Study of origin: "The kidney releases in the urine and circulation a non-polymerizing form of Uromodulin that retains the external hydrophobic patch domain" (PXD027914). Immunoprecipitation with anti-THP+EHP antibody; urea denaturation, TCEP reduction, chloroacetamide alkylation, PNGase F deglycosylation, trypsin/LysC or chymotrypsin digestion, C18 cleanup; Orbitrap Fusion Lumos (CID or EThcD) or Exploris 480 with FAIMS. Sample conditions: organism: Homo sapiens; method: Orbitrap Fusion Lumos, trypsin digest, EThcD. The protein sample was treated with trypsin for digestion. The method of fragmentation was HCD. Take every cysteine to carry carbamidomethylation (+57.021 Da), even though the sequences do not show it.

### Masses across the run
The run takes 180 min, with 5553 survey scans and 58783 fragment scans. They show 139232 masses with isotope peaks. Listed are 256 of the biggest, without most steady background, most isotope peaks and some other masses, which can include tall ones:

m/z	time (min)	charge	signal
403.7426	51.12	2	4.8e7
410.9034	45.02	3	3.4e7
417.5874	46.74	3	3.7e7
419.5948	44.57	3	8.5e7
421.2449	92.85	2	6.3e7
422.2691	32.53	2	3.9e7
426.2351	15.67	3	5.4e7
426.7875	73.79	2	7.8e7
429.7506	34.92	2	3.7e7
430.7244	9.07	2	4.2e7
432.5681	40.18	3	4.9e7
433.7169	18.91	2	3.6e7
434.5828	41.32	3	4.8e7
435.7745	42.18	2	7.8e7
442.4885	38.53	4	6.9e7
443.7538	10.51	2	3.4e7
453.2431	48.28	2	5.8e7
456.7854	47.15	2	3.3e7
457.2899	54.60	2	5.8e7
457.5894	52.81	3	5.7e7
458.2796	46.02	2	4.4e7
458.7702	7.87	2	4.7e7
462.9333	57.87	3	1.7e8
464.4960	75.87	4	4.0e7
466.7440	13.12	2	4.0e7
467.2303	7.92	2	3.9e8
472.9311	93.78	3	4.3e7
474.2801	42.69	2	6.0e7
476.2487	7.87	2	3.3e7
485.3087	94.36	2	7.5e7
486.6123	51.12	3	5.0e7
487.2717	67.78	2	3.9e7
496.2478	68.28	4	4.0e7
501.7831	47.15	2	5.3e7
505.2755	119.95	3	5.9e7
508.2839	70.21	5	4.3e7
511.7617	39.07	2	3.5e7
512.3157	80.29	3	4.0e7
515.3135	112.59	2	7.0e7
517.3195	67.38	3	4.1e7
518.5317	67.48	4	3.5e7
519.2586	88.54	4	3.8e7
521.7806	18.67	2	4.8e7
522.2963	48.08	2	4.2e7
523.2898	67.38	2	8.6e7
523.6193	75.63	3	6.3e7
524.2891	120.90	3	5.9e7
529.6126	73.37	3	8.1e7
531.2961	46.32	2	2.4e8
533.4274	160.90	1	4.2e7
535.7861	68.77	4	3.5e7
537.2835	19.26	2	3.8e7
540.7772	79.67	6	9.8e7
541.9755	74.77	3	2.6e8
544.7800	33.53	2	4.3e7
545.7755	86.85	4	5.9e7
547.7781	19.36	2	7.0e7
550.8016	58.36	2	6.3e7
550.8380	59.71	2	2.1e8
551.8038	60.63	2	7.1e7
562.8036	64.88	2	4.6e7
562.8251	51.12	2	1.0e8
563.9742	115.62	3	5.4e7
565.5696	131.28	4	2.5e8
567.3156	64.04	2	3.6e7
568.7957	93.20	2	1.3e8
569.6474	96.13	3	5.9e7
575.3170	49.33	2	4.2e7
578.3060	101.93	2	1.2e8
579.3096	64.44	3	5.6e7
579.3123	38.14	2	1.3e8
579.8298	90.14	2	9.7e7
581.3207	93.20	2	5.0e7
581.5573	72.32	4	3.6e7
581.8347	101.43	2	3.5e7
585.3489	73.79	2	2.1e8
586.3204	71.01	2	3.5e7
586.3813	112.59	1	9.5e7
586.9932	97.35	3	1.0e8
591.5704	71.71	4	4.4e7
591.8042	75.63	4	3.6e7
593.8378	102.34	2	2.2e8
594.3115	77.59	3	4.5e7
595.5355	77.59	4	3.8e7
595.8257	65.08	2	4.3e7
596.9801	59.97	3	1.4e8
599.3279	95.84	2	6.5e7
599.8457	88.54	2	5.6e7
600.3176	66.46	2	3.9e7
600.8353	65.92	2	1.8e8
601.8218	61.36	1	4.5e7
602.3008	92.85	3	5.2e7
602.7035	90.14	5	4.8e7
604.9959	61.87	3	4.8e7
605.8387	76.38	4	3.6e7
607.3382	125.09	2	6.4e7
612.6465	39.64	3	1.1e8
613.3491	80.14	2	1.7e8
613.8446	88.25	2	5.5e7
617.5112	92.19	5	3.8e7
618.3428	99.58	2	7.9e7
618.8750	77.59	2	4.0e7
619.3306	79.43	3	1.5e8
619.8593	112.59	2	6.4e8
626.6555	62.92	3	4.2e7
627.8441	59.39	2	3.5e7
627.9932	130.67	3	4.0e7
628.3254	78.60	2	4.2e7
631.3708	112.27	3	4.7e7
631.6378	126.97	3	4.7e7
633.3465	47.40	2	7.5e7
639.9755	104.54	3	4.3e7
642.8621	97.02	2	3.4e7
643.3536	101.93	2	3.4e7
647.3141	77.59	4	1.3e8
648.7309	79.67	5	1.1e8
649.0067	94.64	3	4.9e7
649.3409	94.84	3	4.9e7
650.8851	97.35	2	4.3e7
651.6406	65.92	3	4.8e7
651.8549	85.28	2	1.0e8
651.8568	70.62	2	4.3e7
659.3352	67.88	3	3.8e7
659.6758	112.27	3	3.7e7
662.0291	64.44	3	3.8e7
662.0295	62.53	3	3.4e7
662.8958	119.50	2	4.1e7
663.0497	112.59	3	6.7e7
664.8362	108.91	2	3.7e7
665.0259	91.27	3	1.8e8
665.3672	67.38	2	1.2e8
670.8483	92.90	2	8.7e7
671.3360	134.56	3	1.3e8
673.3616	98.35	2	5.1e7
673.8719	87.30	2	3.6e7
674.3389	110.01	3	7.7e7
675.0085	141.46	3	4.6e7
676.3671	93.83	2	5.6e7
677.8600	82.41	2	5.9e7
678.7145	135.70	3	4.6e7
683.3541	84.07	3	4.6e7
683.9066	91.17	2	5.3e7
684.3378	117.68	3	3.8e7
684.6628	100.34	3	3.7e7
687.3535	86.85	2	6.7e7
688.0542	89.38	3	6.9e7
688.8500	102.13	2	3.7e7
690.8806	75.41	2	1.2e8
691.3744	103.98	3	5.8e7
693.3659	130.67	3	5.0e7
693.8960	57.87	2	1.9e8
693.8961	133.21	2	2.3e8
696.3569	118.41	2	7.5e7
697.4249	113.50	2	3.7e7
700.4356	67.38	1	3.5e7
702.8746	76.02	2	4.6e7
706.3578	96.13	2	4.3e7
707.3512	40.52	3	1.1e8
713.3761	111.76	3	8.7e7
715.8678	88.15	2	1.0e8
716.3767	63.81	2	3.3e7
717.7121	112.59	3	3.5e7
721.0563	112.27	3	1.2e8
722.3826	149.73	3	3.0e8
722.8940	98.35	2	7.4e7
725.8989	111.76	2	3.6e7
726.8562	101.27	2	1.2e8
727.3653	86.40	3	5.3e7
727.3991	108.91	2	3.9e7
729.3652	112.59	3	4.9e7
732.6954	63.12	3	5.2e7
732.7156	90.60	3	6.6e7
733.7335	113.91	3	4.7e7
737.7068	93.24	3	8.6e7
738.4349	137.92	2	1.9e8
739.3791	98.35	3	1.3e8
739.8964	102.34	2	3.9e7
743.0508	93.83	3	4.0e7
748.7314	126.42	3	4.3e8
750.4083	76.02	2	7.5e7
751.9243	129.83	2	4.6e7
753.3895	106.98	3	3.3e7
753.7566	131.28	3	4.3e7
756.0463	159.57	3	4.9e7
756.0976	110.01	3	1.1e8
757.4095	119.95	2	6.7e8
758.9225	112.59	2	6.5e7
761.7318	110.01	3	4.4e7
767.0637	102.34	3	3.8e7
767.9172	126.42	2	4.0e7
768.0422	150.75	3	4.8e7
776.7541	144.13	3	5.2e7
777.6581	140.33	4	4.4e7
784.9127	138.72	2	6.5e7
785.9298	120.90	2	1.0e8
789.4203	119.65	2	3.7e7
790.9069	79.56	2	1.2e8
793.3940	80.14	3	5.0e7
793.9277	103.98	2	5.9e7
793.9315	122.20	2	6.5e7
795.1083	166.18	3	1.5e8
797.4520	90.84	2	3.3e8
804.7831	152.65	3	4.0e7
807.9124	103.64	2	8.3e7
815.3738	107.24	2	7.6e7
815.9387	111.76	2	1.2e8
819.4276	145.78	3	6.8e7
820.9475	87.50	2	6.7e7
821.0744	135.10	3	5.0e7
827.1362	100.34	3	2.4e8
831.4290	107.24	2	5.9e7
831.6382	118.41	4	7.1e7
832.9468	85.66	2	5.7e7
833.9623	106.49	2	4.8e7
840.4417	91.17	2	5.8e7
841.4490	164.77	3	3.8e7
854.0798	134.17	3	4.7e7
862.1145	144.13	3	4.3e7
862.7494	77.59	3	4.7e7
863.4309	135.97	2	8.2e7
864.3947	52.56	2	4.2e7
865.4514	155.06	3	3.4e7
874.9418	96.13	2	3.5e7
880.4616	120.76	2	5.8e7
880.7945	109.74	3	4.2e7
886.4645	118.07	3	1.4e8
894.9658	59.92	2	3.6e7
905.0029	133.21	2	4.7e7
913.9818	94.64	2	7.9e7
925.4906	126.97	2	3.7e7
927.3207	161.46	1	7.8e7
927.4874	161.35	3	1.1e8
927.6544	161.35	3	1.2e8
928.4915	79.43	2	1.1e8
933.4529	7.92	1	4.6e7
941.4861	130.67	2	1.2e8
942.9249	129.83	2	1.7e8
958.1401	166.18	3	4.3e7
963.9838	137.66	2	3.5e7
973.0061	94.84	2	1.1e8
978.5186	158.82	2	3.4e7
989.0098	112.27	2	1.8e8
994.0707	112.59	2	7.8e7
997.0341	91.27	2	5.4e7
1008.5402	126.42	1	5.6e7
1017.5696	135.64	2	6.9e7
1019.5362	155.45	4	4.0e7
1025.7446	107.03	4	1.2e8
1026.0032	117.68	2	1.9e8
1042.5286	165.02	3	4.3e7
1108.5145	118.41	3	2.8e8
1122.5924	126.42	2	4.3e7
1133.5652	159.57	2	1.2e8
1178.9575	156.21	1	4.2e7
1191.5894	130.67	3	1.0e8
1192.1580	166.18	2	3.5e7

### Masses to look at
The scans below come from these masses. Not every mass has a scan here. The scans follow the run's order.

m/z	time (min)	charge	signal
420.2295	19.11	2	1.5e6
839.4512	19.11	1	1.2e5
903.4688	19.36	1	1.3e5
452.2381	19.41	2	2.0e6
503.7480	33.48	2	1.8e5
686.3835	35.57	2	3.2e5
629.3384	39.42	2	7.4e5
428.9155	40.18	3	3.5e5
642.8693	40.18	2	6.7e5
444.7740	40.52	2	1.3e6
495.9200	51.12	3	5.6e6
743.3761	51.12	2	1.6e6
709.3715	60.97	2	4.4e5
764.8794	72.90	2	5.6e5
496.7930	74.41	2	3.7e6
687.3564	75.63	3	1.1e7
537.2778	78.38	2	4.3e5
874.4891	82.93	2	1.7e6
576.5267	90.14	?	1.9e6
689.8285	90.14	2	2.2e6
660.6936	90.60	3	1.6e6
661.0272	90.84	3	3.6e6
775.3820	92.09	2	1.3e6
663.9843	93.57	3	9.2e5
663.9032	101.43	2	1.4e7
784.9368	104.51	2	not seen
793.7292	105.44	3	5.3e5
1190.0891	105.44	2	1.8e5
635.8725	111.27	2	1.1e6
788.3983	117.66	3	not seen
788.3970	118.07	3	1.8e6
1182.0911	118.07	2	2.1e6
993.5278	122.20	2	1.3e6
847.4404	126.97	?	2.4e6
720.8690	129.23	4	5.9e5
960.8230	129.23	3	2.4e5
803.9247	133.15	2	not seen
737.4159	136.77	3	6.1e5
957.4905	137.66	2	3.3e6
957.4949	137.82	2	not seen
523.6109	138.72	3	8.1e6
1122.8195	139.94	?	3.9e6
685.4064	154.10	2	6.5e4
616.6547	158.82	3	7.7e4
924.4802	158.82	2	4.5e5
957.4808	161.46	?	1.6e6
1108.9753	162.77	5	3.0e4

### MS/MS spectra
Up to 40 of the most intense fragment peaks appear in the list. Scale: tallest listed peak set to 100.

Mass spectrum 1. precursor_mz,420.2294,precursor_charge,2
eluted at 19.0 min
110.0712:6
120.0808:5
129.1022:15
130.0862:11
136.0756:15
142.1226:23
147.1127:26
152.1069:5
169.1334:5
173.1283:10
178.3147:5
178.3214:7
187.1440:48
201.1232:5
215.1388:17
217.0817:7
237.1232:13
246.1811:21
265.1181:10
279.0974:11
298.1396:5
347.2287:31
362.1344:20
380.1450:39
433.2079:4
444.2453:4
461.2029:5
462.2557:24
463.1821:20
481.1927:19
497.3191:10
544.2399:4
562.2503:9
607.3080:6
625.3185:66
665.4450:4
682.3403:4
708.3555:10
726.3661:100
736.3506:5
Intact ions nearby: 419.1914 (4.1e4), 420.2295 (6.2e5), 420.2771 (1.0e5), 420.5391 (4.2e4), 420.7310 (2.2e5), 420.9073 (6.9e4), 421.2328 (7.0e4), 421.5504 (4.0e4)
Possible peptides:
* ITYDTVK (99%)
Peak labels:
* 726.3661 = y6
* 625.3185 = y5
* 187.1440 = a2
* 380.1450 = internal TYD
* 347.2287 = y3
* 147.1127 = y1
* 462.2557 = y4
* 246.1811 = y2
* 362.1344 = internal TYD-H2O
* 481.1927 = internal TYDT
* 215.1388 = b2
* 136.0756 = immonium Y
* 129.1022 = y1-H2O
* 237.1232 = internal TY-CO
* 130.0862 = y1-NH3
* 279.0974 = internal YD
* 173.1283 = internal TV-CO
* 265.1181 = internal TY
* 708.3555 = y6-H2O
* 217.0817 = internal DT
* 607.3080 = y5-H2O
* 201.1232 = internal TV
* 444.2453 = y4-H2O

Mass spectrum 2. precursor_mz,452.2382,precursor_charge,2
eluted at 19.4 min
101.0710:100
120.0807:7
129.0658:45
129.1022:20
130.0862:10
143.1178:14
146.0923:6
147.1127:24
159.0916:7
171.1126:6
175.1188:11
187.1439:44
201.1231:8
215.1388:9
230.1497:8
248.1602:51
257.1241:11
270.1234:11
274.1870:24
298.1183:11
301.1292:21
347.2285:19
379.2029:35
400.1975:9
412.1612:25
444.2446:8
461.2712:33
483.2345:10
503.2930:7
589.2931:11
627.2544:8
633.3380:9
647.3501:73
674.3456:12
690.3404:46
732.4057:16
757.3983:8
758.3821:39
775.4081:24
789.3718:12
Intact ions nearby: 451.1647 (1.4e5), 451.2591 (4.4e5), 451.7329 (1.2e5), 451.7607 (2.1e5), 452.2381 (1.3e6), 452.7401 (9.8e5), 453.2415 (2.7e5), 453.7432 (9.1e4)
Possible peptides:
* GAQWNVTK (99%)
Peak labels:
* 101.0710 = a2
* 647.3501 = y5
* 248.1602 = y2
* 129.0658 = b2
* 758.3821 = y6-NH3
* 379.2029 = y6-H2O^2+
* 461.2712 = y4
* 775.4081 = y6
* 147.1127 = y1
* 301.1292 = internal WN
* 129.1022 = y1-H2O
* 347.2285 = y3
* 257.1241 = b3
* 130.0862 = y1-NH3
* 400.1975 = internal WNV
* 230.1497 = y2-H2O
* 444.2446 = y4-NH3
* 201.1231 = internal VT
* 757.3983 = y6-H2O
* 159.0916 = immonium W

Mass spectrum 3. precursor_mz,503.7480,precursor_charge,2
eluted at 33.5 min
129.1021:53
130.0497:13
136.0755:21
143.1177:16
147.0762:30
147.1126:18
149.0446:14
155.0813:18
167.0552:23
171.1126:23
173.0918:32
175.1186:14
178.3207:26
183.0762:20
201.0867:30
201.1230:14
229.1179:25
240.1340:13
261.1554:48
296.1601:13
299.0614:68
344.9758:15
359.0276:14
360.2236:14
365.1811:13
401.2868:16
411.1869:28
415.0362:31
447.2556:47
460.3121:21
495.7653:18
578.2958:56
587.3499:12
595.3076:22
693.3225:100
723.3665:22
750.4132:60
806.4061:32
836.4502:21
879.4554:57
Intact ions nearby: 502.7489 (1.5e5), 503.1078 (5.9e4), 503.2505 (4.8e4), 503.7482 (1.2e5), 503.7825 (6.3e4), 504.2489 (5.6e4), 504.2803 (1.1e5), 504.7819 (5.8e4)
Possible peptides:
* EALDMSVNK (99%)
Peak labels:
* 693.3225 = y6
* 578.2958 = y5
* 129.1021 = y1-H2O
* 261.1554 = y2
* 447.2556 = y4
* 173.0918 = a2
* 806.4061 = y7
* 201.0867 = b2
* 411.1869 = b4-H2O
* 183.0762 = b2-H2O
* 147.1126 = y1
* 360.2236 = y3
* 296.1601 = b3-H2O

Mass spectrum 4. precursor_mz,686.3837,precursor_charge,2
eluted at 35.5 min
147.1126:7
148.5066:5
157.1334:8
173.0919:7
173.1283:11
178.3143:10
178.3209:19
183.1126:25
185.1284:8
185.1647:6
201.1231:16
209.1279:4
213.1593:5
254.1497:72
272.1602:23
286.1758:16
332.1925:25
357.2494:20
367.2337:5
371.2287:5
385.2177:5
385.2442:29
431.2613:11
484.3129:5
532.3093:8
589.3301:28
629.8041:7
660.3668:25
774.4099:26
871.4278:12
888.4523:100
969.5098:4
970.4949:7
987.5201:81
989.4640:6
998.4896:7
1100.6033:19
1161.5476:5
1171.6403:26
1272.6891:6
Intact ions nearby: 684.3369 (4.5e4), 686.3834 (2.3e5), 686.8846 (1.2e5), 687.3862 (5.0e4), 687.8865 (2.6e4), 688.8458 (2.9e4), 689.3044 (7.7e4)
Possible peptides:
* VTALVNNAGTVGQK (99%)
Peak labels:
* 888.4523 = y9
* 987.5201 = y10
* 254.1497 = b3-H2O
* 385.2442 = b4
* 589.3301 = y6
* 774.4099 = y8
* 1171.6403 = y12
* 660.3668 = y7
* 183.1126 = b2-H2O
* 332.1925 = y3
* 272.1602 = b3
* 357.2494 = a4
* 1100.6033 = y11
* 286.1758 = internal TAL
* 201.1231 = b2
* 871.4278 = y9-NH3
* 431.2613 = y4
* 173.1283 = a2
* 185.1284 = internal AL
* 157.1334 = internal AL-CO
* 532.3093 = y5
* 173.0919 = internal TA
* 970.4949 = y10-NH3
* 147.1126 = y1
* 185.1647 = internal LV-CO
* 1272.6891 = y13
* 484.3129 = b5
* 213.1593 = internal LV
* 367.2337 = b4-H2O
* 969.5098 = y10-H2O

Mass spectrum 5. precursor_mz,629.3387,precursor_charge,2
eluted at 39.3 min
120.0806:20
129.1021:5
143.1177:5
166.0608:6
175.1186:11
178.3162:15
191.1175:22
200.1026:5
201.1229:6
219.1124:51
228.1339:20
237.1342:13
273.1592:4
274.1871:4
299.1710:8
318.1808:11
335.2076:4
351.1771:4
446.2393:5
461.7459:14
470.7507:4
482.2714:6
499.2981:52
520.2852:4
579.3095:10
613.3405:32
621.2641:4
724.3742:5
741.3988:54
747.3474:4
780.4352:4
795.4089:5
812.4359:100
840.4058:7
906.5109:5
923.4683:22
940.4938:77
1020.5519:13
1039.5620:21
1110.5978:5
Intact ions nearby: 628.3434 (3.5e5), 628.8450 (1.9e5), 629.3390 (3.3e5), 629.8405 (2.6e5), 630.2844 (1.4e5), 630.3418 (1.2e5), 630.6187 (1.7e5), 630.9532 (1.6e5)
Possible peptides:
* FAVQAQNPQVR (99%)
Peak labels:
* 812.4359 = y7
* 940.4938 = y8
* 741.3988 = y6
* 499.2981 = y4
* 219.1124 = b2
* 613.3405 = y5
* 923.4683 = y8-NH3
* 191.1175 = a2
* 1039.5620 = y9
* 228.1339 = internal VQ
* 120.0806 = immonium F
* 175.1186 = y1
* 318.1808 = b3
* 299.1710 = internal AVQ
* 482.2714 = y4-NH3
* 446.2393 = b4
* 1110.5978 = y10
* 795.4089 = y7-NH3
* 200.1026 = internal QA
* 724.3742 = y6-NH3
* 274.1871 = y2
* 470.7507 = y8^2+
* 520.2852 = y9^2+

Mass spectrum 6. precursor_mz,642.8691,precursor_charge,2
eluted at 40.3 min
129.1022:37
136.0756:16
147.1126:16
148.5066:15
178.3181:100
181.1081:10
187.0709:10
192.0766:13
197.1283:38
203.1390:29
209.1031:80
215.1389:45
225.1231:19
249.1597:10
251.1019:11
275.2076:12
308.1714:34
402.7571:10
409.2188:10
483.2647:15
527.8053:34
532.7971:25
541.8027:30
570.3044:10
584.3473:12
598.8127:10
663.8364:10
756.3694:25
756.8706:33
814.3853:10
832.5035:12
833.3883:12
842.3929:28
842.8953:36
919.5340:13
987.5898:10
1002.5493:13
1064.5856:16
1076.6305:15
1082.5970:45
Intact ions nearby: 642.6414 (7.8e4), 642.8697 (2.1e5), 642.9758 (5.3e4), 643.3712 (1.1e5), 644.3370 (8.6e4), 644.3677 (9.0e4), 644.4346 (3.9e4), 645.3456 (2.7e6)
Possible peptides:
* AHVTKPVVSYIA (99%)
Peak labels:
* 209.1031 = b2
* 1082.5970 = b10
* 308.1714 = b3
* 541.8027 = b10^2+
* 203.1390 = y2
* 532.7971 = b10-H2O^2+
* 136.0756 = immonium Y
* 1064.5856 = b10-H2O
* 1076.6305 = y10
* 919.5340 = b9
* 832.5035 = b8
* 181.1081 = a2
* 409.2188 = b4

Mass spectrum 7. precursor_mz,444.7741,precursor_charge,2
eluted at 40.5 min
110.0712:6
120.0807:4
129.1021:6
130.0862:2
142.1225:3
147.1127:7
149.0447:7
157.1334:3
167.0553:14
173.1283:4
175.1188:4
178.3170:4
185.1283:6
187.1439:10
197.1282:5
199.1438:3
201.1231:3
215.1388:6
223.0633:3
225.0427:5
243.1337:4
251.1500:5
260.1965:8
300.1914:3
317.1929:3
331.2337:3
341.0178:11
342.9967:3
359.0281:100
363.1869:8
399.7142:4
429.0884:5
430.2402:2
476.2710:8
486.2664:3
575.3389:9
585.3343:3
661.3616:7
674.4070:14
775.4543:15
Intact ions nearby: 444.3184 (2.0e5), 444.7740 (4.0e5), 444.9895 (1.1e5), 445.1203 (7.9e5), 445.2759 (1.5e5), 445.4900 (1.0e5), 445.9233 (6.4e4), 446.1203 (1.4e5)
Possible peptides:
* ITVVLSEK (99%)
Peak labels:
* 775.4543 = y7
* 674.4070 = y6
* 187.1439 = a2
* 575.3389 = y5
* 363.1869 = y3
* 476.2710 = y4
* 147.1127 = y1
* 215.1388 = b2
* 129.1021 = y1-H2O
* 197.1282 = b2-H2O
* 300.1914 = internal TVV
* 130.0862 = y1-NH3

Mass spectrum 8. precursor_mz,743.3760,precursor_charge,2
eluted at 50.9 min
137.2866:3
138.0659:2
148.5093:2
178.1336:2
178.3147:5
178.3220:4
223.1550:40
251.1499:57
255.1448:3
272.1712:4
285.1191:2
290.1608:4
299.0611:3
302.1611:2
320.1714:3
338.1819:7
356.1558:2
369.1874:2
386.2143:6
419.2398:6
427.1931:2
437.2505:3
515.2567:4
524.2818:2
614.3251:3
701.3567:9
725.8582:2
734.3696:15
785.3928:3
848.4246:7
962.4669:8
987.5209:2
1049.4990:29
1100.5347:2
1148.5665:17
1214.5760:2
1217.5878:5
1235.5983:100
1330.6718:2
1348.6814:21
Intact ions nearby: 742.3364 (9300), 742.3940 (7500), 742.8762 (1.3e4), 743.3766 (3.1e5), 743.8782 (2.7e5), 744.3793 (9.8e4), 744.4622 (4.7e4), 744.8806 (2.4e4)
Possible peptides:
* HLSVSNFSVENPR (99%)
Peak labels:
* 1235.5983 = y11
* 251.1499 = b2
* 223.1550 = a2
* 1049.4990 = y9
* 1348.6814 = y12
* 1148.5665 = y10
* 734.3696 = prec-H2O^2+
* 701.3567 = y6
* 962.4669 = y8
* 338.1819 = b3
* 848.4246 = y7
* 419.2398 = b4-H2O
* 386.2143 = y3
* 1217.5878 = y11-H2O
* 272.1712 = y2
* 515.2567 = y4
* 320.1714 = b3-H2O
* 437.2505 = b4
* 785.3928 = b7
* 614.3251 = y5
* 255.1448 = y2-NH3
* 1214.5760 = b11
* 1100.5347 = b10
* 1330.6718 = y12-H2O
* 369.1874 = y3-NH3
* 524.2818 = b5

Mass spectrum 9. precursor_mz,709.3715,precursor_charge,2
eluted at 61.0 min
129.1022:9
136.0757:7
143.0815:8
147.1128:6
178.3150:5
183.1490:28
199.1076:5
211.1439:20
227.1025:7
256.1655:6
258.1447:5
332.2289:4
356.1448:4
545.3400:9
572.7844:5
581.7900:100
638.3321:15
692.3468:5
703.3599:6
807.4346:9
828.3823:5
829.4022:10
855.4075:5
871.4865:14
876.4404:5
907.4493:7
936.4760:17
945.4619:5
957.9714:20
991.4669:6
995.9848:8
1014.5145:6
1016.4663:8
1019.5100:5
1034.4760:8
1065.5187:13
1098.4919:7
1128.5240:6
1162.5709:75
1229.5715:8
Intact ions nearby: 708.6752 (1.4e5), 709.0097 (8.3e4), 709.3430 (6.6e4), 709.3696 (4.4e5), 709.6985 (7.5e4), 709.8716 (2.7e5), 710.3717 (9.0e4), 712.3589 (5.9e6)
Possible peptides:
* AALPEEFDRIEK (99%)
Peak labels:
* 581.7900 = y9^2+
* 1162.5709 = y9
* 183.1490 = internal LP-CO
* 211.1439 = internal LP
* 936.4760 = y7
* 638.3321 = y10^2+
* 1065.5187 = y8
* 129.1022 = y1-H2O
* 807.4346 = y6
* 545.3400 = y4
* 143.0815 = b2
* 227.1025 = internal PE
* 147.1128 = y1
* 256.1655 = b3
* 258.1447 = y2-H2O
* 572.7844 = y9-H2O^2+
* 199.1076 = internal PE-CO
* 356.1448 = internal PEE

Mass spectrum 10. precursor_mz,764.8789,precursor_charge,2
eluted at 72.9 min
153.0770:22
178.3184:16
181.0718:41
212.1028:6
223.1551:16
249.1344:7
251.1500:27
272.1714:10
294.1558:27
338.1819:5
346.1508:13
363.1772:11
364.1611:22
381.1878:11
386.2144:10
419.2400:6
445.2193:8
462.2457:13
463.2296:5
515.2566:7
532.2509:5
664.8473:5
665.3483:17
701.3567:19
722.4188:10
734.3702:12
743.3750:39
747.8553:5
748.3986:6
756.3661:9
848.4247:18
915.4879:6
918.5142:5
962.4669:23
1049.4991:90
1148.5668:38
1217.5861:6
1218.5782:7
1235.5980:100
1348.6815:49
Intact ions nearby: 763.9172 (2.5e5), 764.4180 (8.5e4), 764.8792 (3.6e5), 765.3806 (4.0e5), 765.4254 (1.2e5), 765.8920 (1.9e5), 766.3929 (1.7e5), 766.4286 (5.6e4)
Compared with scan 8, this peptide measures about 43.01 Da heavier. Shared peaks include that scan's y4, y6, y7, y8, y9, y10, y11 and y12. Moved by the same mass: that scan's b2 to 294.1558, b3 to 381.1878.
Possible peptides:
* [Carbamyl]-HLSVSNFSVENPR (90%)
Peak labels:
* 1235.5980 = y11
* 1049.4991 = y9
* 1348.6815 = y12
* 181.0718 = b1
* 1148.5668 = y10
* 294.1558 = b2
* 962.4669 = y8
* 153.0770 = a1
* 701.3567 = y6
* 848.4247 = y7
* 462.2457 = b4-H2O
* 381.1878 = b3
* 363.1772 = b3-H2O
* 386.2144 = y3
* 272.1714 = y2
* 756.3661 = prec-NH3^2+
* 515.2566 = y4
* 1218.5782 = y11-NH3
* 212.1028 = internal NP
* 1217.5861 = y11-H2O

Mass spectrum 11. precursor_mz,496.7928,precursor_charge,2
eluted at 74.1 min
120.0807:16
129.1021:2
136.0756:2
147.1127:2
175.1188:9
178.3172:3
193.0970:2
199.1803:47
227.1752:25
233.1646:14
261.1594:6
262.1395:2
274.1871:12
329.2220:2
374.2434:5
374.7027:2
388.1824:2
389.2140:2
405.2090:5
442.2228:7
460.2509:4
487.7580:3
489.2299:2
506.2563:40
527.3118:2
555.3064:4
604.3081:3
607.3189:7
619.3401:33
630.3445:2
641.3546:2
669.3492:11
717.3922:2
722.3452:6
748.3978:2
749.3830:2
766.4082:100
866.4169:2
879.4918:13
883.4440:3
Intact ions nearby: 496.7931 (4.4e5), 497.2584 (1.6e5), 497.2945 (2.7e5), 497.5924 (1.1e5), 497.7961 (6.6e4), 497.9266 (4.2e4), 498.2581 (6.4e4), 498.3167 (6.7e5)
Possible peptides:
* LLFITTER (99%)
Peak labels:
* 766.4082 = y6
* 199.1803 = a2
* 506.2563 = y4
* 619.3401 = y5
* 227.1752 = b2
* 120.0807 = immonium F
* 233.1646 = internal LF-CO
* 879.4918 = y7
* 175.1188 = y1
* 261.1594 = internal LF
* 374.2434 = b3
* 405.2090 = y3
* 489.2299 = y4-NH3
* 374.7027 = y6-H2O^2+
* 388.1824 = y3-NH3
* 749.3830 = y6-NH3
* 748.3978 = y6-H2O

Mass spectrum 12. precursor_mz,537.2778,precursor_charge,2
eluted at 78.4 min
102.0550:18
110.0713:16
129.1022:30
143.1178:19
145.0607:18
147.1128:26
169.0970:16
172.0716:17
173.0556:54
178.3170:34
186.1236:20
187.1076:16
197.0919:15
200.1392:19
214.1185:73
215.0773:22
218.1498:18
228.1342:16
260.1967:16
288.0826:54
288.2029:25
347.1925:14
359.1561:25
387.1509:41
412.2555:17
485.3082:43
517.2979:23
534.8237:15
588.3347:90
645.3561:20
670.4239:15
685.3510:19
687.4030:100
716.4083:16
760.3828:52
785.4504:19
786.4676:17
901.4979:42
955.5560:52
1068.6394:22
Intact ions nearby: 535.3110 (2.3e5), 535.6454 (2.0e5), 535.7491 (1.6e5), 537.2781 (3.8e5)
Possible peptides:
* GEAEVGAELAK (75%)
Peak labels:
* 687.4030 = y7
* 588.3347 = y6
* 387.1509 = b4
* 129.1022 = y1-H2O
* 147.1128 = y1
* 359.1561 = a4
* 200.1392 = y2-H2O
* 218.1498 = y2
* 102.0550 = immonium E
* 228.1342 = internal VGA

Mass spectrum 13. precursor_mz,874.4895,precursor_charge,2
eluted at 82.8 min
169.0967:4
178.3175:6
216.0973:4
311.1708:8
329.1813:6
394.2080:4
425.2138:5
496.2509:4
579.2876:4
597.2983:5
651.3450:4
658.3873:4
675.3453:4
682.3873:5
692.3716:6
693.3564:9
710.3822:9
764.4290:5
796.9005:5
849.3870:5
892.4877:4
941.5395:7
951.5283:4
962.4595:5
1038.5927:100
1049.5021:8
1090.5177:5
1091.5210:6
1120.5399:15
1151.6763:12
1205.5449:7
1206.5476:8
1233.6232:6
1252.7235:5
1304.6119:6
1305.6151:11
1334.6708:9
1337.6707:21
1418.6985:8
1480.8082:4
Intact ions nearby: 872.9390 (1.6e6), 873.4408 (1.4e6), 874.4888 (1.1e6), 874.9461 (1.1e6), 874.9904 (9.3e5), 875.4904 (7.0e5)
Possible peptides:
* APVNNTLPPSVAQALQK (90%)
Peak labels:
* 1038.5927 = y10
* 1151.6763 = y11
* 693.3564 = b7-NH3
* 710.3822 = b7
* 311.1708 = internal PVN
* 941.5395 = y9
* 329.1813 = internal NTL
* 692.3716 = b7-H2O
* 1252.7235 = y12
* 682.3873 = a7
* 425.2138 = internal PVNN
* 597.2983 = b6
* 169.0967 = b2
* 496.2509 = b5
* 1480.8082 = y14
* 216.0973 = internal NT
* 579.2876 = b6-H2O
* 658.3873 = y6

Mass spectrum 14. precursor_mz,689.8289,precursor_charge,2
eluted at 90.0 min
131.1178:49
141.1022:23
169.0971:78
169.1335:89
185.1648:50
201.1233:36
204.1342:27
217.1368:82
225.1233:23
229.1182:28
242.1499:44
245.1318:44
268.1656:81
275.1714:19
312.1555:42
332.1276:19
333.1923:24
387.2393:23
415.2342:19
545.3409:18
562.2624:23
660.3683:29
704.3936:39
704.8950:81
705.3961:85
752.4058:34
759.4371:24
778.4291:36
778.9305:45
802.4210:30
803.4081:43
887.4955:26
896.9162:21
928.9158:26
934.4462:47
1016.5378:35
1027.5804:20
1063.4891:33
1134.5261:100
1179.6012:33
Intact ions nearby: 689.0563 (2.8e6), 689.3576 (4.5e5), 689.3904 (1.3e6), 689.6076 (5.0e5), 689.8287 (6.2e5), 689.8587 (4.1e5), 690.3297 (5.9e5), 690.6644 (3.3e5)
Possible peptides:
* LMAEMLQNDWK (99%)
Peak labels:
* 1134.5261 = y9
* 217.1368 = a2
* 934.4462 = y7
* 245.1318 = b2
* 803.4081 = y6
* 1063.4891 = y8
* 333.1923 = y2
* 562.2624 = y4
* 332.1276 = internal MAE

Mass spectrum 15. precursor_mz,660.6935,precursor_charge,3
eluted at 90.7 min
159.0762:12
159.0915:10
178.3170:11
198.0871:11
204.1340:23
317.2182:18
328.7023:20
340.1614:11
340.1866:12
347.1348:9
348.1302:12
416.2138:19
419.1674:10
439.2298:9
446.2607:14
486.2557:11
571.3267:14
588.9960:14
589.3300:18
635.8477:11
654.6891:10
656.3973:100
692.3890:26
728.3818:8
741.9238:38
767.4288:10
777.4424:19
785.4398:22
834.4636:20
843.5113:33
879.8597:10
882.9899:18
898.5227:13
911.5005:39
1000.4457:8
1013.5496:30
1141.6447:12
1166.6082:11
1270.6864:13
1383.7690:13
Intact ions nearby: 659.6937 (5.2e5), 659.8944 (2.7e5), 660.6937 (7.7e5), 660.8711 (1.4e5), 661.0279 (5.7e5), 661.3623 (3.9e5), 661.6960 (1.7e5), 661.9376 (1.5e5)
Possible peptides:
* GTGPNAVIEKDLEPIEIGK (99%)
Peak labels:
* 656.3973 = y6
* 911.5005 = y17^2+
* 741.9238 = y13^2+
* 1013.5496 = y9
* 692.3890 = y12^2+
* 204.1340 = y2
* 785.4398 = y7
* 834.4636 = y15^2+
* 328.7023 = y6^2+
* 777.4424 = y14^2+
* 317.2182 = y3
* 589.3300 = y16^3+ isotope
* 882.9899 = y16^2+
* 588.9960 = y16^3+
* 571.3267 = y10^2+
* 446.2607 = y4
* 1383.7690 = y12
* 1270.6864 = y11
* 898.5227 = y8
* 1141.6447 = y10
* 159.0762 = b2
* 340.1866 = internal LEP
* 486.2557 = internal IEKD
* 198.0871 = b3-H2O
* 635.8477 = y11^2+
* 340.1614 = internal GPNA
* 654.6891 = prec-H2O^3+
* 767.4288 = y7-H2O

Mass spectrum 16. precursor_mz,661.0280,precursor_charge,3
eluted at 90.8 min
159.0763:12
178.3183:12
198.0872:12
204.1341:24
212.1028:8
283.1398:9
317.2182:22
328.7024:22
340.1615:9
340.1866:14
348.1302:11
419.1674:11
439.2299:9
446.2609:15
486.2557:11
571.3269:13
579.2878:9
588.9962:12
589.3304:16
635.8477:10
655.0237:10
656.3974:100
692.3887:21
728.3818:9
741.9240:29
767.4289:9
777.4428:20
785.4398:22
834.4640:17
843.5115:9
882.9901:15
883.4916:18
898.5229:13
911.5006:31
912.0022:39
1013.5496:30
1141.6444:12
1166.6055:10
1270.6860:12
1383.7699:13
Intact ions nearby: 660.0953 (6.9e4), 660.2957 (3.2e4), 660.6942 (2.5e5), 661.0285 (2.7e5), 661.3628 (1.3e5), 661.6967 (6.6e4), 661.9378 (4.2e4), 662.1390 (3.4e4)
Possible peptides:
* GTGPNAVIEKDLEPIEIGK selected as M+1 (99%)
Peak labels:
* 656.3974 = y6
* 912.0022 = y17^2+ isotope
* 911.5006 = y17^2+
* 1013.5496 = y9
* 741.9240 = y13^2+
* 204.1341 = y2
* 317.2182 = y3
* 785.4398 = y7
* 328.7024 = y6^2+
* 692.3887 = y12^2+
* 777.4428 = y14^2+
* 883.4916 = y16^2+ isotope
* 834.4640 = y15^2+
* 589.3304 = y16^3+ isotope
* 446.2609 = y4
* 882.9901 = y16^2+
* 340.1866 = internal LEP
* 1383.7699 = y12
* 898.5229 = y8
* 571.3269 = y10^2+
* 1141.6444 = y10
* 588.9962 = y16^3+
* 1270.6860 = y11
* 198.0872 = b3-H2O
* 159.0763 = b2
* 486.2557 = internal IEKD
* 655.0237 = prec-NH3^3+
* 635.8477 = y11^2+
* 340.1615 = internal GPNA
* 579.2878 = b7-H2O
* 283.1398 = internal PNA
* 767.4289 = y7-H2O
* 212.1028 = internal PN

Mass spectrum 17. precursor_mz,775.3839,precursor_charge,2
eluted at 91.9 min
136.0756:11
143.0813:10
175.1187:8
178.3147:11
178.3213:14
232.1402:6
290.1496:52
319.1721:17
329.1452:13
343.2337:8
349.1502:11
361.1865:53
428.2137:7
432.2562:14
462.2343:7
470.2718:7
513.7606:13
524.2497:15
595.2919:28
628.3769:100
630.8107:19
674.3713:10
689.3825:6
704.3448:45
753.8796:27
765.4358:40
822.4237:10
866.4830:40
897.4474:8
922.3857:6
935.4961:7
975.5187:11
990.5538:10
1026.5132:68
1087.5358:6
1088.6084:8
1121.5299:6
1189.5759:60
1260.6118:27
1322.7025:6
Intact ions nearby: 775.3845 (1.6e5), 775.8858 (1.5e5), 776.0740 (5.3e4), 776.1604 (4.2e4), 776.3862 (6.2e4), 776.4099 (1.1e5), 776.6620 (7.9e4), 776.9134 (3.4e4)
Possible peptides:
* [Carbamyl]-VFAYCTHPVLSGR (90%)
Peak labels:
* 628.3769 = y6
* 1026.5132 = y9
* 1189.5759 = y10
* 361.1865 = b3
* 290.1496 = b2
* 704.3448 = y12^2+
* 866.4830 = y8
* 765.4358 = y7
* 595.2919 = y10^2+
* 1260.6118 = y11
* 630.8107 = y11^2+
* 319.1721 = y3
* 524.2497 = b4
* 432.2562 = y4
* 513.7606 = y9^2+
* 136.0756 = immonium Y
* 143.0813 = b1
* 175.1187 = y1
* 232.1402 = y2
* 922.3857 = b7

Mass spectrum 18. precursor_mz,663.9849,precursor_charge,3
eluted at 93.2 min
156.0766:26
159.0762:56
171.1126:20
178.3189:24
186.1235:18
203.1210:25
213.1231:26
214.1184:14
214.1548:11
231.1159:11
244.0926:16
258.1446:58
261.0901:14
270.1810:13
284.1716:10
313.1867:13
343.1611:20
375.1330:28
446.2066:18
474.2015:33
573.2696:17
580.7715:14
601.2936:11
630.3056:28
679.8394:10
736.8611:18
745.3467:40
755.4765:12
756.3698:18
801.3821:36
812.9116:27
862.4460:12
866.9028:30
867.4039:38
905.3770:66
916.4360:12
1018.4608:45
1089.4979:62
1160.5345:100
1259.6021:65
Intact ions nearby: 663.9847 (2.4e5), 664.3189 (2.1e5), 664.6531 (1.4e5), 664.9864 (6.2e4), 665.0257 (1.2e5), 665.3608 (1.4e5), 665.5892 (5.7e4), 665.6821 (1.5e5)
Possible peptides:
* SAVMENVVAALCGSSTEKH (99%)
Peak labels:
* 1160.5345 = y11
* 905.3770 = y8
* 1259.6021 = y12
* 1089.4979 = y10
* 258.1446 = b3
* 159.0762 = b2
* 1018.4608 = y9
* 745.3467 = y7
* 867.4039 = y16^2+ isotope
* 801.3821 = y15^2+
* 474.2015 = internal VMEN
* 866.9028 = y16^2+
* 375.1330 = internal MEN
* 630.3056 = y12^2+
* 156.0766 = y1
* 203.1210 = internal VM-CO
* 171.1126 = internal AV
* 343.1611 = internal ENV
* 186.1235 = internal NV-CO
* 736.8611 = y14^2+
* 244.0926 = internal EN
* 214.1184 = internal NV
* 580.7715 = y11^2+
* 261.0901 = internal ME
* 313.1867 = internal NVV
* 270.1810 = internal VVA
* 916.4360 = y17^2+
* 601.2936 = y5
* 231.1159 = internal VM
* 679.8394 = y13^2+
* 284.1716 = y2

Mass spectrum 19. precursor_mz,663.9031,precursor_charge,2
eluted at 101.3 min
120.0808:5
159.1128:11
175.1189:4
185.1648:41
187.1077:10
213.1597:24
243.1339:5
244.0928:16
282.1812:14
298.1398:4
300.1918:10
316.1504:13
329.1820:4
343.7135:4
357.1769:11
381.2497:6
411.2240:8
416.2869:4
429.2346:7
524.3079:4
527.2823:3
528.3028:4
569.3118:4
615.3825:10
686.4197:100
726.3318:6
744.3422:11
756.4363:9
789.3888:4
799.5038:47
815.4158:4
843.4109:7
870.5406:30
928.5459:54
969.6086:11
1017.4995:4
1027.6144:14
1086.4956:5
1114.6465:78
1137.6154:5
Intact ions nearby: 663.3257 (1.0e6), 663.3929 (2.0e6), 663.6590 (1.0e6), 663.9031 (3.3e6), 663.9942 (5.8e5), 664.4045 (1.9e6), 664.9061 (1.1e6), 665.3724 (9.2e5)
Possible peptides:
* LVSVELPTTIVR (98%)
Peak labels:
* 686.4197 = y6
* 1114.6465 = y10
* 928.5459 = y8
* 799.5038 = y7
* 185.1648 = a2
* 213.1597 = b2
* 1027.6144 = y9
* 282.1812 = b3-H2O
* 316.1504 = internal SVE
* 159.1128 = internal VS-CO
* 300.1918 = b3
* 187.1077 = internal VS
* 429.2346 = internal SVEL
* 381.2497 = b4-H2O
* 243.1339 = internal EL
* 175.1189 = y1
* 343.7135 = y6^2+
* 528.3028 = b5
* 298.1398 = internal SVE-H2O
Apparently also in the isolation window: GGELVALAAQGLVK/2 at m/z 663.39, with b3 244.0928, b4 357.1769, y4 416.2869, b6 527.2823, y6 615.3825, y9 870.5406, y10 969.6086

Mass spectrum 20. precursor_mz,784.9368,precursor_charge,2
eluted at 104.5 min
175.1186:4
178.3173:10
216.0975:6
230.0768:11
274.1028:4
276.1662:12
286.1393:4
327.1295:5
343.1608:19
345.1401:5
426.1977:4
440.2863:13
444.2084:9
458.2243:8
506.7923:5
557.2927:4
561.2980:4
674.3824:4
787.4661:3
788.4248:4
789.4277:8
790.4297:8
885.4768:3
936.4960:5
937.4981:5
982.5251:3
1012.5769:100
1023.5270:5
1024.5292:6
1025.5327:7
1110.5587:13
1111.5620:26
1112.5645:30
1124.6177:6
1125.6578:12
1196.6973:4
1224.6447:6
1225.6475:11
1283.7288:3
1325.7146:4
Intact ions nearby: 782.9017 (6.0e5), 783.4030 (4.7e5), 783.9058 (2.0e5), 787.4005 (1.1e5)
Possible peptides:
* VADSALPQLLVADTR (99%)
Peak labels:
* 1012.5769 = y9
* 276.1662 = y2
* 1125.6578 = y10
* 444.2084 = b5
* 345.1401 = internal ADSA
* 506.7923 = y9^2+
* 1196.6973 = y11
* 561.2980 = y5
* 286.1393 = b3
* 274.1028 = internal ADS
* 557.2927 = b6
* 175.1186 = y1
* 674.3824 = y6
* 426.1977 = b5-H2O
* 787.4661 = y7
* 1283.7288 = y12

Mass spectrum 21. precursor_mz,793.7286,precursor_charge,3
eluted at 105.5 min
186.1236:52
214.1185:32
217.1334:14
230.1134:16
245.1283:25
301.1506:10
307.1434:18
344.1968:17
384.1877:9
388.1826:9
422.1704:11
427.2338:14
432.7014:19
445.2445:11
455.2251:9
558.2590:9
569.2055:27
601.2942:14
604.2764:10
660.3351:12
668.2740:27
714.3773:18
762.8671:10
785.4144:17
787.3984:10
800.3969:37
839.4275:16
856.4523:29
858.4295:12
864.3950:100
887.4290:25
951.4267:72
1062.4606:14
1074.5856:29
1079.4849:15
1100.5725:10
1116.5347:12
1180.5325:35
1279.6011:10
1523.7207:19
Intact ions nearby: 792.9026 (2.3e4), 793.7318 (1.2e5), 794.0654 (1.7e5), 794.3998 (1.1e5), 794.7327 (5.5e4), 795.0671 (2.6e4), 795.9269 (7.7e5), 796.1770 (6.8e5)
Possible peptides:
* NVSTAQIAAPFVTQSPVVM[Oxidation]DCK (99%)
Peak labels:
* 864.3950 = y7
* 951.4267 = y8
* 186.1236 = a2
* 800.3969 = y7-CH4SO
* 1180.5325 = y10
* 214.1185 = b2
* 856.4523 = b9
* 668.2740 = y5
* 569.2055 = y4
* 887.4290 = y8-CH4SO
* 245.1283 = internal PF
* 1523.7207 = y13
* 432.7014 = y7^2+
* 714.3773 = b7
* 307.1434 = y2
* 785.4144 = b8
* 344.1968 = internal PFV
* 839.4275 = b9-NH3
* 230.1134 = internal TQ
* 1079.4849 = y9
* 601.2942 = b6
* 217.1334 = internal PF-CO
* 1062.4606 = y9-NH3
* 1116.5347 = y10-CH4SO
* 660.3351 = internal PFVTQS
* 445.2445 = internal PFVT
* 422.1704 = y3
* 1100.5725 = b11
* 1279.6011 = y11
* 301.1506 = b3
* 604.2764 = y5-CH4SO
* 384.1877 = b4-H2O
* 558.2590 = internal PVVM[Oxidation]D
* 388.1826 = internal STAQ
* 455.2251 = b5-H2O

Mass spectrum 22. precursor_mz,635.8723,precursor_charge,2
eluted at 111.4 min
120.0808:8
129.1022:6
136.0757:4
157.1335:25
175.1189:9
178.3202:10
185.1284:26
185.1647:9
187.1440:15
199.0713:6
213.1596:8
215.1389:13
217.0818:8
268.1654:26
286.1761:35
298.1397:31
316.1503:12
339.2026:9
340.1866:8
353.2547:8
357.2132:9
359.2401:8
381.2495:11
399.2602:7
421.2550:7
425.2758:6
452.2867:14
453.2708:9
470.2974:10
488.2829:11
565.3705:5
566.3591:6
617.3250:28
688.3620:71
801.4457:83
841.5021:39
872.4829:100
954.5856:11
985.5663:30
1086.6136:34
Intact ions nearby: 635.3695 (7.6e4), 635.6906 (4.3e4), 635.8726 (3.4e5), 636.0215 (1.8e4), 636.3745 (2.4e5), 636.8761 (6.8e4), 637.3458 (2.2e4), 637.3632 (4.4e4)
Possible peptides:
* ALTLALAEEALR (99%)
Peak labels:
* 872.4829 = y8
* 801.4457 = y7
* 688.3620 = y6
* 286.1761 = b3
* 1086.6136 = y10
* 985.5663 = y9
* 617.3250 = y5
* 268.1654 = b3-H2O
* 185.1284 = b2
* 157.1335 = a2
* 187.1440 = internal LT-CO
* 452.2867 = b5-H2O
* 215.1389 = internal LT
* 381.2495 = b4-H2O
* 488.2829 = y4
* 470.2974 = b5
* 175.1189 = y1
* 359.2401 = y3
* 399.2602 = b4
* 565.3705 = b6-H2O

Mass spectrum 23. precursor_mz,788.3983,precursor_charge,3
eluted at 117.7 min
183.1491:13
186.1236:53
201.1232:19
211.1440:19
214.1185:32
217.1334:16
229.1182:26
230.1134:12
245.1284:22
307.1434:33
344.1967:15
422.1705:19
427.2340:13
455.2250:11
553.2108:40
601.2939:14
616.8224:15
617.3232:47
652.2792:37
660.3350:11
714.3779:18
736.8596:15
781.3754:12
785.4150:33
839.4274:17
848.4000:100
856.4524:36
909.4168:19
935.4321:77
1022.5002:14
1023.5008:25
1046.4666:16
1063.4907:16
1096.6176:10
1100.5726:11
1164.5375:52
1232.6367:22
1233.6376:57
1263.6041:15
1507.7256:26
Compared with scan 21, the neutral mass is about 15.99 Da lighter. The peaks in common include scan 21's b2, b6, b7, b8, b9, b11, y2 and y3. Moved by the same mass: that scan's y4 to 553.2108, y5 to 652.2792, y7 to 848.4000, y8 to 935.4321, y9 to 1063.4907.
Possible peptides:
* NVSTAQIAAPFVTQSPVVMDCK (99%)
Peak labels:
* 848.4000 = y7
* 935.4321 = y8
* 186.1236 = a2
* 1164.5375 = y10
* 553.2108 = y4
* 652.2792 = y5
* 856.4524 = b9
* 785.4150 = b8
* 307.1434 = y2
* 214.1185 = b2
* 1507.7256 = y13
* 1023.5008 = y19-NH3^2+
* 245.1284 = internal PF
* 422.1705 = y3
* 201.1232 = internal VT
* 714.3779 = b7
* 839.4274 = b9-NH3
* 1046.4666 = y9-NH3
* 217.1334 = internal PF-CO
* 1063.4907 = y9
* 344.1967 = internal PFV
* 1263.6041 = y11
* 601.2939 = b6
* 427.2340 = internal PVVM
* 230.1134 = internal TQ
* 781.3754 = y14-NH3^2+
* 660.3350 = internal PFVTQS
* 455.2250 = b5-H2O
* 1100.5726 = b11

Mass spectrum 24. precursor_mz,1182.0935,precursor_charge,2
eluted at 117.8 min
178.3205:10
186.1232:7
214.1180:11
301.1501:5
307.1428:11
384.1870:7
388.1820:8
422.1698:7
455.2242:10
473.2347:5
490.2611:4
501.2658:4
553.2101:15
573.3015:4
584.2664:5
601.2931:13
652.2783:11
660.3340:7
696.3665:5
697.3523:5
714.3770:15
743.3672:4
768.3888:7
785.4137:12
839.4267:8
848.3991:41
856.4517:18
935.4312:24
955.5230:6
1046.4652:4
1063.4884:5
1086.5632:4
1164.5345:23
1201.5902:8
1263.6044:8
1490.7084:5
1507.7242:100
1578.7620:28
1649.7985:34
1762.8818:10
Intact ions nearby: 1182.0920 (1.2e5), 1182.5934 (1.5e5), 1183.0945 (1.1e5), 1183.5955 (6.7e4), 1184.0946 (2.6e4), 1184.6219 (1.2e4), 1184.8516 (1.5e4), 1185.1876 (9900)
Same neutral mass as scan 23, at another charge and at about the same time. Shared peaks include that scan's y4, y5, y7, y8, y9, y10, y11 and y13.
Possible peptides:
* NVSTAQIAAPFVTQSPVVMDCK (99%)
Peak labels:
* 1507.7242 = y13
* 848.3991 = y7
* 1649.7985 = y15
* 1578.7620 = y14
* 935.4312 = y8
* 1164.5345 = y10
* 856.4517 = b9
* 714.3770 = b7
* 553.2101 = y4
* 601.2931 = b6
* 785.4137 = b8
* 652.2783 = y5
* 214.1180 = b2
* 307.1428 = y2
* 455.2242 = b5-H2O
* 1762.8818 = y16
* 839.4267 = b9-NH3
* 388.1820 = internal STAQ
* 1263.6044 = y11
* 384.1870 = b4-H2O
* 186.1232 = a2
* 422.1698 = y3
* 660.3340 = internal PFVTQS
* 768.3888 = b8-NH3
* 697.3523 = b7-NH3
* 1063.4884 = y9
* 696.3665 = b7-H2O
* 584.2664 = b6-NH3
* 473.2347 = b5
* 301.1501 = b3
* 1490.7084 = y13-NH3
* 573.3015 = a6
* 1046.4652 = y9-NH3

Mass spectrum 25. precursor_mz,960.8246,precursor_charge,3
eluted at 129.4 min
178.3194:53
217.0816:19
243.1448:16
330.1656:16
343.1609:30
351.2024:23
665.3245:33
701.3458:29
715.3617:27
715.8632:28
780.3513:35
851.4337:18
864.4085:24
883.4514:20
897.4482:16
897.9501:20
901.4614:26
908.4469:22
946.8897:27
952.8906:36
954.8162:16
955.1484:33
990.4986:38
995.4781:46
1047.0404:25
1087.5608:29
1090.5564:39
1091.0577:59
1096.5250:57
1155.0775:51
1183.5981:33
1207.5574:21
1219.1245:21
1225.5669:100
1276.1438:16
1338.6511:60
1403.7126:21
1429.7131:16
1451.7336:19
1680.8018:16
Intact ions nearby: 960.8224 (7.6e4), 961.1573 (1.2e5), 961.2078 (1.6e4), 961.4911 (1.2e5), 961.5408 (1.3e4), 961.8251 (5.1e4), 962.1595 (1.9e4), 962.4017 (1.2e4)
Possible peptides:
* TDINKESISVLNDLIETSKDGQEGFK (99%)
Peak labels:
* 1225.5669 = y11
* 1338.6511 = y12
* 1091.0577 = y20^2+ isotope
* 1096.5250 = y10
* 1155.0775 = y21^2+
* 995.4781 = y9
* 1090.5564 = y20^2+
* 990.4986 = y18^2+
* 780.3513 = y7
* 665.3245 = y6
* 955.1484 = prec-NH3^3+
* 343.1609 = internal DIN
* 701.3458 = b6
* 1087.5608 = b10
* 715.8632 = b13^2+ isotope
* 715.3617 = b13^2+
* 901.4614 = b8
* 1047.0404 = y19^2+
* 351.2024 = y3
* 908.4469 = y8
* 1207.5574 = y11-H2O
* 1219.1245 = y22^2+
* 897.9501 = y16^2+ isotope
* 883.4514 = b8-H2O
* 217.0816 = b2
* 1451.7336 = y13
* 1429.7131 = b13
* 330.1656 = b3
* 1680.8018 = y15
* 897.4482 = y16^2+
* 954.8162 = prec-H2O^3+
* 243.1448 = internal NK
* 1276.1438 = y23^2+

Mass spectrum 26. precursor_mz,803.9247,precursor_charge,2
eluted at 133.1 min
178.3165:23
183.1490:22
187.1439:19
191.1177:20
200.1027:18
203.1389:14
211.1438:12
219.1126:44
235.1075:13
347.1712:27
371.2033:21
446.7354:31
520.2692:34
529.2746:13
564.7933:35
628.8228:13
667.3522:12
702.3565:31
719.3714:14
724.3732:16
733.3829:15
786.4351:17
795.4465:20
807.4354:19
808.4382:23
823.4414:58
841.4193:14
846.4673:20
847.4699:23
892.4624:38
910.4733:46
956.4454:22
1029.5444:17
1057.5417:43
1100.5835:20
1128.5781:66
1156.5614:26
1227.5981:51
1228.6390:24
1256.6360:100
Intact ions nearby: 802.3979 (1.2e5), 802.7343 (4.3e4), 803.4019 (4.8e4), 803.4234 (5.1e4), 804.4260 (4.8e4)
Possible peptides: no reliable match

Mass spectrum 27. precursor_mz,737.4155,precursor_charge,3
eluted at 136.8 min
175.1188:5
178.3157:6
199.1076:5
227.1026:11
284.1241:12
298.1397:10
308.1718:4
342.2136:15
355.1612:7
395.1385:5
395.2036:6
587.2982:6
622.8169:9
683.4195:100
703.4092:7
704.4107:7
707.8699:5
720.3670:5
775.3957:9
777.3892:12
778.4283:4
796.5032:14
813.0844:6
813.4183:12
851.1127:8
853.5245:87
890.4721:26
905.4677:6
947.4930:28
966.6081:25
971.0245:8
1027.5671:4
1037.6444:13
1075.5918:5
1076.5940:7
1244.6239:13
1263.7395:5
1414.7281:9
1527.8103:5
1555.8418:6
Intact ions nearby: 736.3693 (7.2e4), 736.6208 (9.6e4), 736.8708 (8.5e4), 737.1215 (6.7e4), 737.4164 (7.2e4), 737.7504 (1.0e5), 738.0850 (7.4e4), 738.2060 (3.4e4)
Possible peptides:
* GHLSPLDGLGPEAIGIPQLVAR (99%)
Peak labels:
* 683.4195 = y6
* 853.5245 = y8
* 947.4930 = b10
* 890.4721 = b9
* 966.6081 = y9
* 342.2136 = y6^2+
* 796.5032 = y7
* 1244.6239 = b13
* 1037.6444 = y10
* 777.3892 = b8
* 284.1241 = internal GPE
* 227.1026 = internal PE
* 298.1397 = internal PEA
* 1414.7281 = b15
* 622.8169 = b13^2+
* 355.1612 = internal GPEA
* 587.2982 = b12^2+
* 395.2036 = b4
* 720.3670 = b7
* 199.1076 = internal PE-CO
* 175.1188 = y1
* 1527.8103 = b16
* 1263.7395 = y12
* 707.8699 = b15^2+
* 308.1718 = b3

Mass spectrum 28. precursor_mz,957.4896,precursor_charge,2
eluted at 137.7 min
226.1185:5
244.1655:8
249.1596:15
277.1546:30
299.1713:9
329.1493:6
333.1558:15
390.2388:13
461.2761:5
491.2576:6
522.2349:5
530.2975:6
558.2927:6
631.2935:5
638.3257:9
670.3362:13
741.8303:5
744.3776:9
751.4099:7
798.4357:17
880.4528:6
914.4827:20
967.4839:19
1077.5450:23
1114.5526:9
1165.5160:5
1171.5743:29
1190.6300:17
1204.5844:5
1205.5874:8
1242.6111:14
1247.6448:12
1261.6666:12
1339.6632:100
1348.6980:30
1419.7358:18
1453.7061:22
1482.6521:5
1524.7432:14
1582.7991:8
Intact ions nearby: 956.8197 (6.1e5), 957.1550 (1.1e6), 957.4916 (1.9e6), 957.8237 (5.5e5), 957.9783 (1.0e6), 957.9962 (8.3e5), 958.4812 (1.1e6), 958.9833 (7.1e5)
Possible peptides:
* LYLANPAGFSEIFSTQR (99%)
Peak labels:
* 1339.6632 = y12
* 277.1546 = b2
* 1171.5743 = y10
* 1453.7061 = y13
* 967.4839 = y8
* 249.1596 = a2
* 1524.7432 = y14
* 1242.6111 = y11
* 390.2388 = b3
* 670.3362 = y12^2+
* 299.1713 = internal LAN
* 1114.5526 = y9
* 638.3257 = y5
* 751.4099 = y6
* 491.2576 = y4
* 558.2927 = b5-NH3
* 880.4528 = y7
* 226.1185 = internal PAG
* 461.2761 = b4

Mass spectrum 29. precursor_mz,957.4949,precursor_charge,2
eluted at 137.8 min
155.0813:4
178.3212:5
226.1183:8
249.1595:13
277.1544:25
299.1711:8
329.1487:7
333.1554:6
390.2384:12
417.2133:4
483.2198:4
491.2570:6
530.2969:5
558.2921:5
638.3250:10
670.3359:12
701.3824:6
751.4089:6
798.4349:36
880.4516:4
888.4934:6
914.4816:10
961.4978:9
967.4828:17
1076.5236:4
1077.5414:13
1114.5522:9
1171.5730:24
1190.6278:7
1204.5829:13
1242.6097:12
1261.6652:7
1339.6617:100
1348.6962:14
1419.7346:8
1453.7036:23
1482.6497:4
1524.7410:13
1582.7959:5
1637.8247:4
Same precursor as scan 28 and at about the same time. The peaks in common include that scan's y8, y9, y10, y11, y12, y12^2+, y13 and y14.
Possible peptides:
* LYLANPAGFSEIFSTQR (99%)
Peak labels:
* 1339.6617 = y12
* 277.1544 = b2
* 1171.5730 = y10
* 1453.7036 = y13
* 967.4828 = y8
* 1524.7410 = y14
* 249.1595 = a2
* 390.2384 = b3
* 670.3359 = y12^2+
* 1242.6097 = y11
* 638.3250 = y5
* 1114.5522 = y9
* 226.1183 = internal PAG
* 299.1711 = internal LAN
* 751.4089 = y6
* 491.2570 = y4
* 558.2921 = b5-NH3
* 1637.8247 = y15
* 880.4516 = y7

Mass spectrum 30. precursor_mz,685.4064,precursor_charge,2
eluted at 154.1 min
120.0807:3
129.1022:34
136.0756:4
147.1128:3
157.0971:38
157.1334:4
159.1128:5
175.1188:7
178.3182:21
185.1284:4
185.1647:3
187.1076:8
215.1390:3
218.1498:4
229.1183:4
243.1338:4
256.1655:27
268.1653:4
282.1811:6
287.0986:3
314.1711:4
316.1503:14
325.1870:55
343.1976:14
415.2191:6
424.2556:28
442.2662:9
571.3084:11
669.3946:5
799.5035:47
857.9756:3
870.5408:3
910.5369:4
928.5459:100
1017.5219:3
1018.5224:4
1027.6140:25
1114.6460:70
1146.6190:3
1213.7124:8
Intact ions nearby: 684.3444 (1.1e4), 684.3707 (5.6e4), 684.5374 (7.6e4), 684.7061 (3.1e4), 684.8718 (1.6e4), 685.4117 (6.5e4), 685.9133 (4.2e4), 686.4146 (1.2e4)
Compared with scan 19, this peptide measures about 43.01 Da heavier. Shared peaks include scan 19's y1, y7, y8, y9 and y10. Moved by the same mass: that scan's b2 to 256.1655, b3 to 343.1976, b5 to 571.3084.
Possible peptides:
* [Carbamyl]-LVSVELPTTIVR (90%)
Peak labels:
* 928.5459 = y8
* 1114.6460 = y10
* 325.1870 = b3-H2O
* 799.5035 = y7
* 157.0971 = b1
* 129.1022 = a1
* 424.2556 = b4-H2O
* 256.1655 = b2
* 1027.6140 = y9
* 343.1976 = b3
* 316.1503 = internal SVE
* 571.3084 = b5
* 442.2662 = b4
* 187.1076 = internal VS
* 1213.7124 = y11
* 175.1188 = y1
* 415.2191 = internal VSVE
* 159.1128 = internal VS-CO
* 669.3946 = y6-NH3
* 910.5369 = y8-H2O
* 243.1338 = internal EL
* 229.1183 = internal VE
* 215.1390 = internal TI

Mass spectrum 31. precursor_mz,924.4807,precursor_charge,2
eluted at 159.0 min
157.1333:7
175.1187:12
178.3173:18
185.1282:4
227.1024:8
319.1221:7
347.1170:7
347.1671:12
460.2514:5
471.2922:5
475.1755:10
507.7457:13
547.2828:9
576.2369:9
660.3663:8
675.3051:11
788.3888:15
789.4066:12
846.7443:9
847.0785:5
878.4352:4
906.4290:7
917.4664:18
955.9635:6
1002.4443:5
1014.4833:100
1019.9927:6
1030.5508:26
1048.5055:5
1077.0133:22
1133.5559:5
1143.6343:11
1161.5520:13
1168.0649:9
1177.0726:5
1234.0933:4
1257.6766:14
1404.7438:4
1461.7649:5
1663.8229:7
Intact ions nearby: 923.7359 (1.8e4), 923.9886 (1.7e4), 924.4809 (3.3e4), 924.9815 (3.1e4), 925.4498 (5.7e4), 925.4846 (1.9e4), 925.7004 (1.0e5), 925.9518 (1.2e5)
Possible peptides:
* AISDGFNLLQELSAVDR (99%)
Peak labels:
* 1030.5508 = y9
* 917.4664 = y8
* 1257.6766 = y11
* 175.1187 = y1
* 789.4066 = y7
* 1143.6343 = y10
* 547.2828 = y5
* 660.3663 = y6
* 157.1333 = a2
* 1663.8229 = y15
* 1461.7649 = y13
* 460.2514 = y4
* 1404.7438 = y12
* 185.1282 = b2
Apparently also in the isolation window: CWQLGDKNPISFIHDVGAGGLSNAFPELVNDGDR/4 at m/z 925.45, with b2 347.1170, y3 347.1671, b3 475.1755, y5 576.2369, y6 675.3051, y7 788.3888, b8 1002.4443, y9 1014.4833, y10 1161.5520

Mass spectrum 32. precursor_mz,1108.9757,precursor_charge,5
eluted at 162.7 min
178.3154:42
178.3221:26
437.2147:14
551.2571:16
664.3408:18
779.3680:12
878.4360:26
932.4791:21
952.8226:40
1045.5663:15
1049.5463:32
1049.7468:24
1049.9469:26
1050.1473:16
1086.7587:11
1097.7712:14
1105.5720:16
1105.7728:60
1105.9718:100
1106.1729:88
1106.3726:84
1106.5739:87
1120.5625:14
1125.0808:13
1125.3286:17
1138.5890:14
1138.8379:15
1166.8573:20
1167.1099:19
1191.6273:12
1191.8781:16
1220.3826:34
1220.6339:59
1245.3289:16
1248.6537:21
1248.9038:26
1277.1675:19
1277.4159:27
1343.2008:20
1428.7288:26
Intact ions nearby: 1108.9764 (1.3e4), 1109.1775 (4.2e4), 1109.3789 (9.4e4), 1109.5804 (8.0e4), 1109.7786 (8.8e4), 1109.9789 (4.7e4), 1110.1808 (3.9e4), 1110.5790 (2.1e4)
Possible peptides: no confident match

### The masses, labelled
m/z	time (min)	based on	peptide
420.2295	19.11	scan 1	ITYDTVK
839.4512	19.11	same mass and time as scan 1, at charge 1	ITYDTVK
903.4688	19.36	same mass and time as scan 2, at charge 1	GAQWNVTK
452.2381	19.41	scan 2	GAQWNVTK
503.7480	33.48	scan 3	EALDMSVNK
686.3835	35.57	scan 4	VTALVNNAGTVGQK
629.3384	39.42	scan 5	FAVQAQNPQVR
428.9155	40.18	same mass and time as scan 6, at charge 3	AHVTKPVVSYIA
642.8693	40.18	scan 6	AHVTKPVVSYIA
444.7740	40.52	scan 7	ITVVLSEK
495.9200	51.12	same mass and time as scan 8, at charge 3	HLSVSNFSVENPR
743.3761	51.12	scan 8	HLSVSNFSVENPR
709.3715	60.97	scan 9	AALPEEFDRIEK
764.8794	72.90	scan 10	[Carbamyl]-HLSVSNFSVENPR
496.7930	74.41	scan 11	LLFITTER
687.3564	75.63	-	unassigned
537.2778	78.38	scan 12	GEAEVGAELAK (uncertain)
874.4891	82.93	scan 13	APVNNTLPPSVAQALQK
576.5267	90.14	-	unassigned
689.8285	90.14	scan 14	LMAEMLQNDWK
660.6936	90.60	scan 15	GTGPNAVIEKDLEPIEIGK
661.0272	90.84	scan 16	GTGPNAVIEKDLEPIEIGK selected as M+1
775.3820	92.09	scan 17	[Carbamyl]-VFAYCTHPVLSGR
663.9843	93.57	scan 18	SAVMENVVAALCGSSTEKH
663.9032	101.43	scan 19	LVSVELPTTIVR
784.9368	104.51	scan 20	VADSALPQLLVADTR
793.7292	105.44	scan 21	NVSTAQIAAPFVTQSPVVM[Oxidation]DCK
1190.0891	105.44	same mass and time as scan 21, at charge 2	NVSTAQIAAPFVTQSPVVM[Oxidation]DCK
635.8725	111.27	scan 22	ALTLALAEEALR
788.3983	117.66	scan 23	NVSTAQIAAPFVTQSPVVMDCK
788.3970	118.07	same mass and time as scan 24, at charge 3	NVSTAQIAAPFVTQSPVVMDCK
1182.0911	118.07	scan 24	NVSTAQIAAPFVTQSPVVMDCK
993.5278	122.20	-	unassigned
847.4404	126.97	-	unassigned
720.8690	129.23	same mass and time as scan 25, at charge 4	TDINKESISVLNDLIETSKDGQEGFK
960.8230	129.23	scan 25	TDINKESISVLNDLIETSKDGQEGFK
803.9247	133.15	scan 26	unassigned
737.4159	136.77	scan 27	GHLSPLDGLGPEAIGIPQLVAR
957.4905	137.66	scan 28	LYLANPAGFSEIFSTQR
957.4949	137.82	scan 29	LYLANPAGFSEIFSTQR
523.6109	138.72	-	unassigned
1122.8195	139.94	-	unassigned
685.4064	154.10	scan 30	[Carbamyl]-LVSVELPTTIVR
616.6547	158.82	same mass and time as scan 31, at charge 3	AISDGFNLLQELSAVDR
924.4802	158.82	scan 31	AISDGFNLLQELSAVDR
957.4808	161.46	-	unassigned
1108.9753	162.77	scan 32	unassigned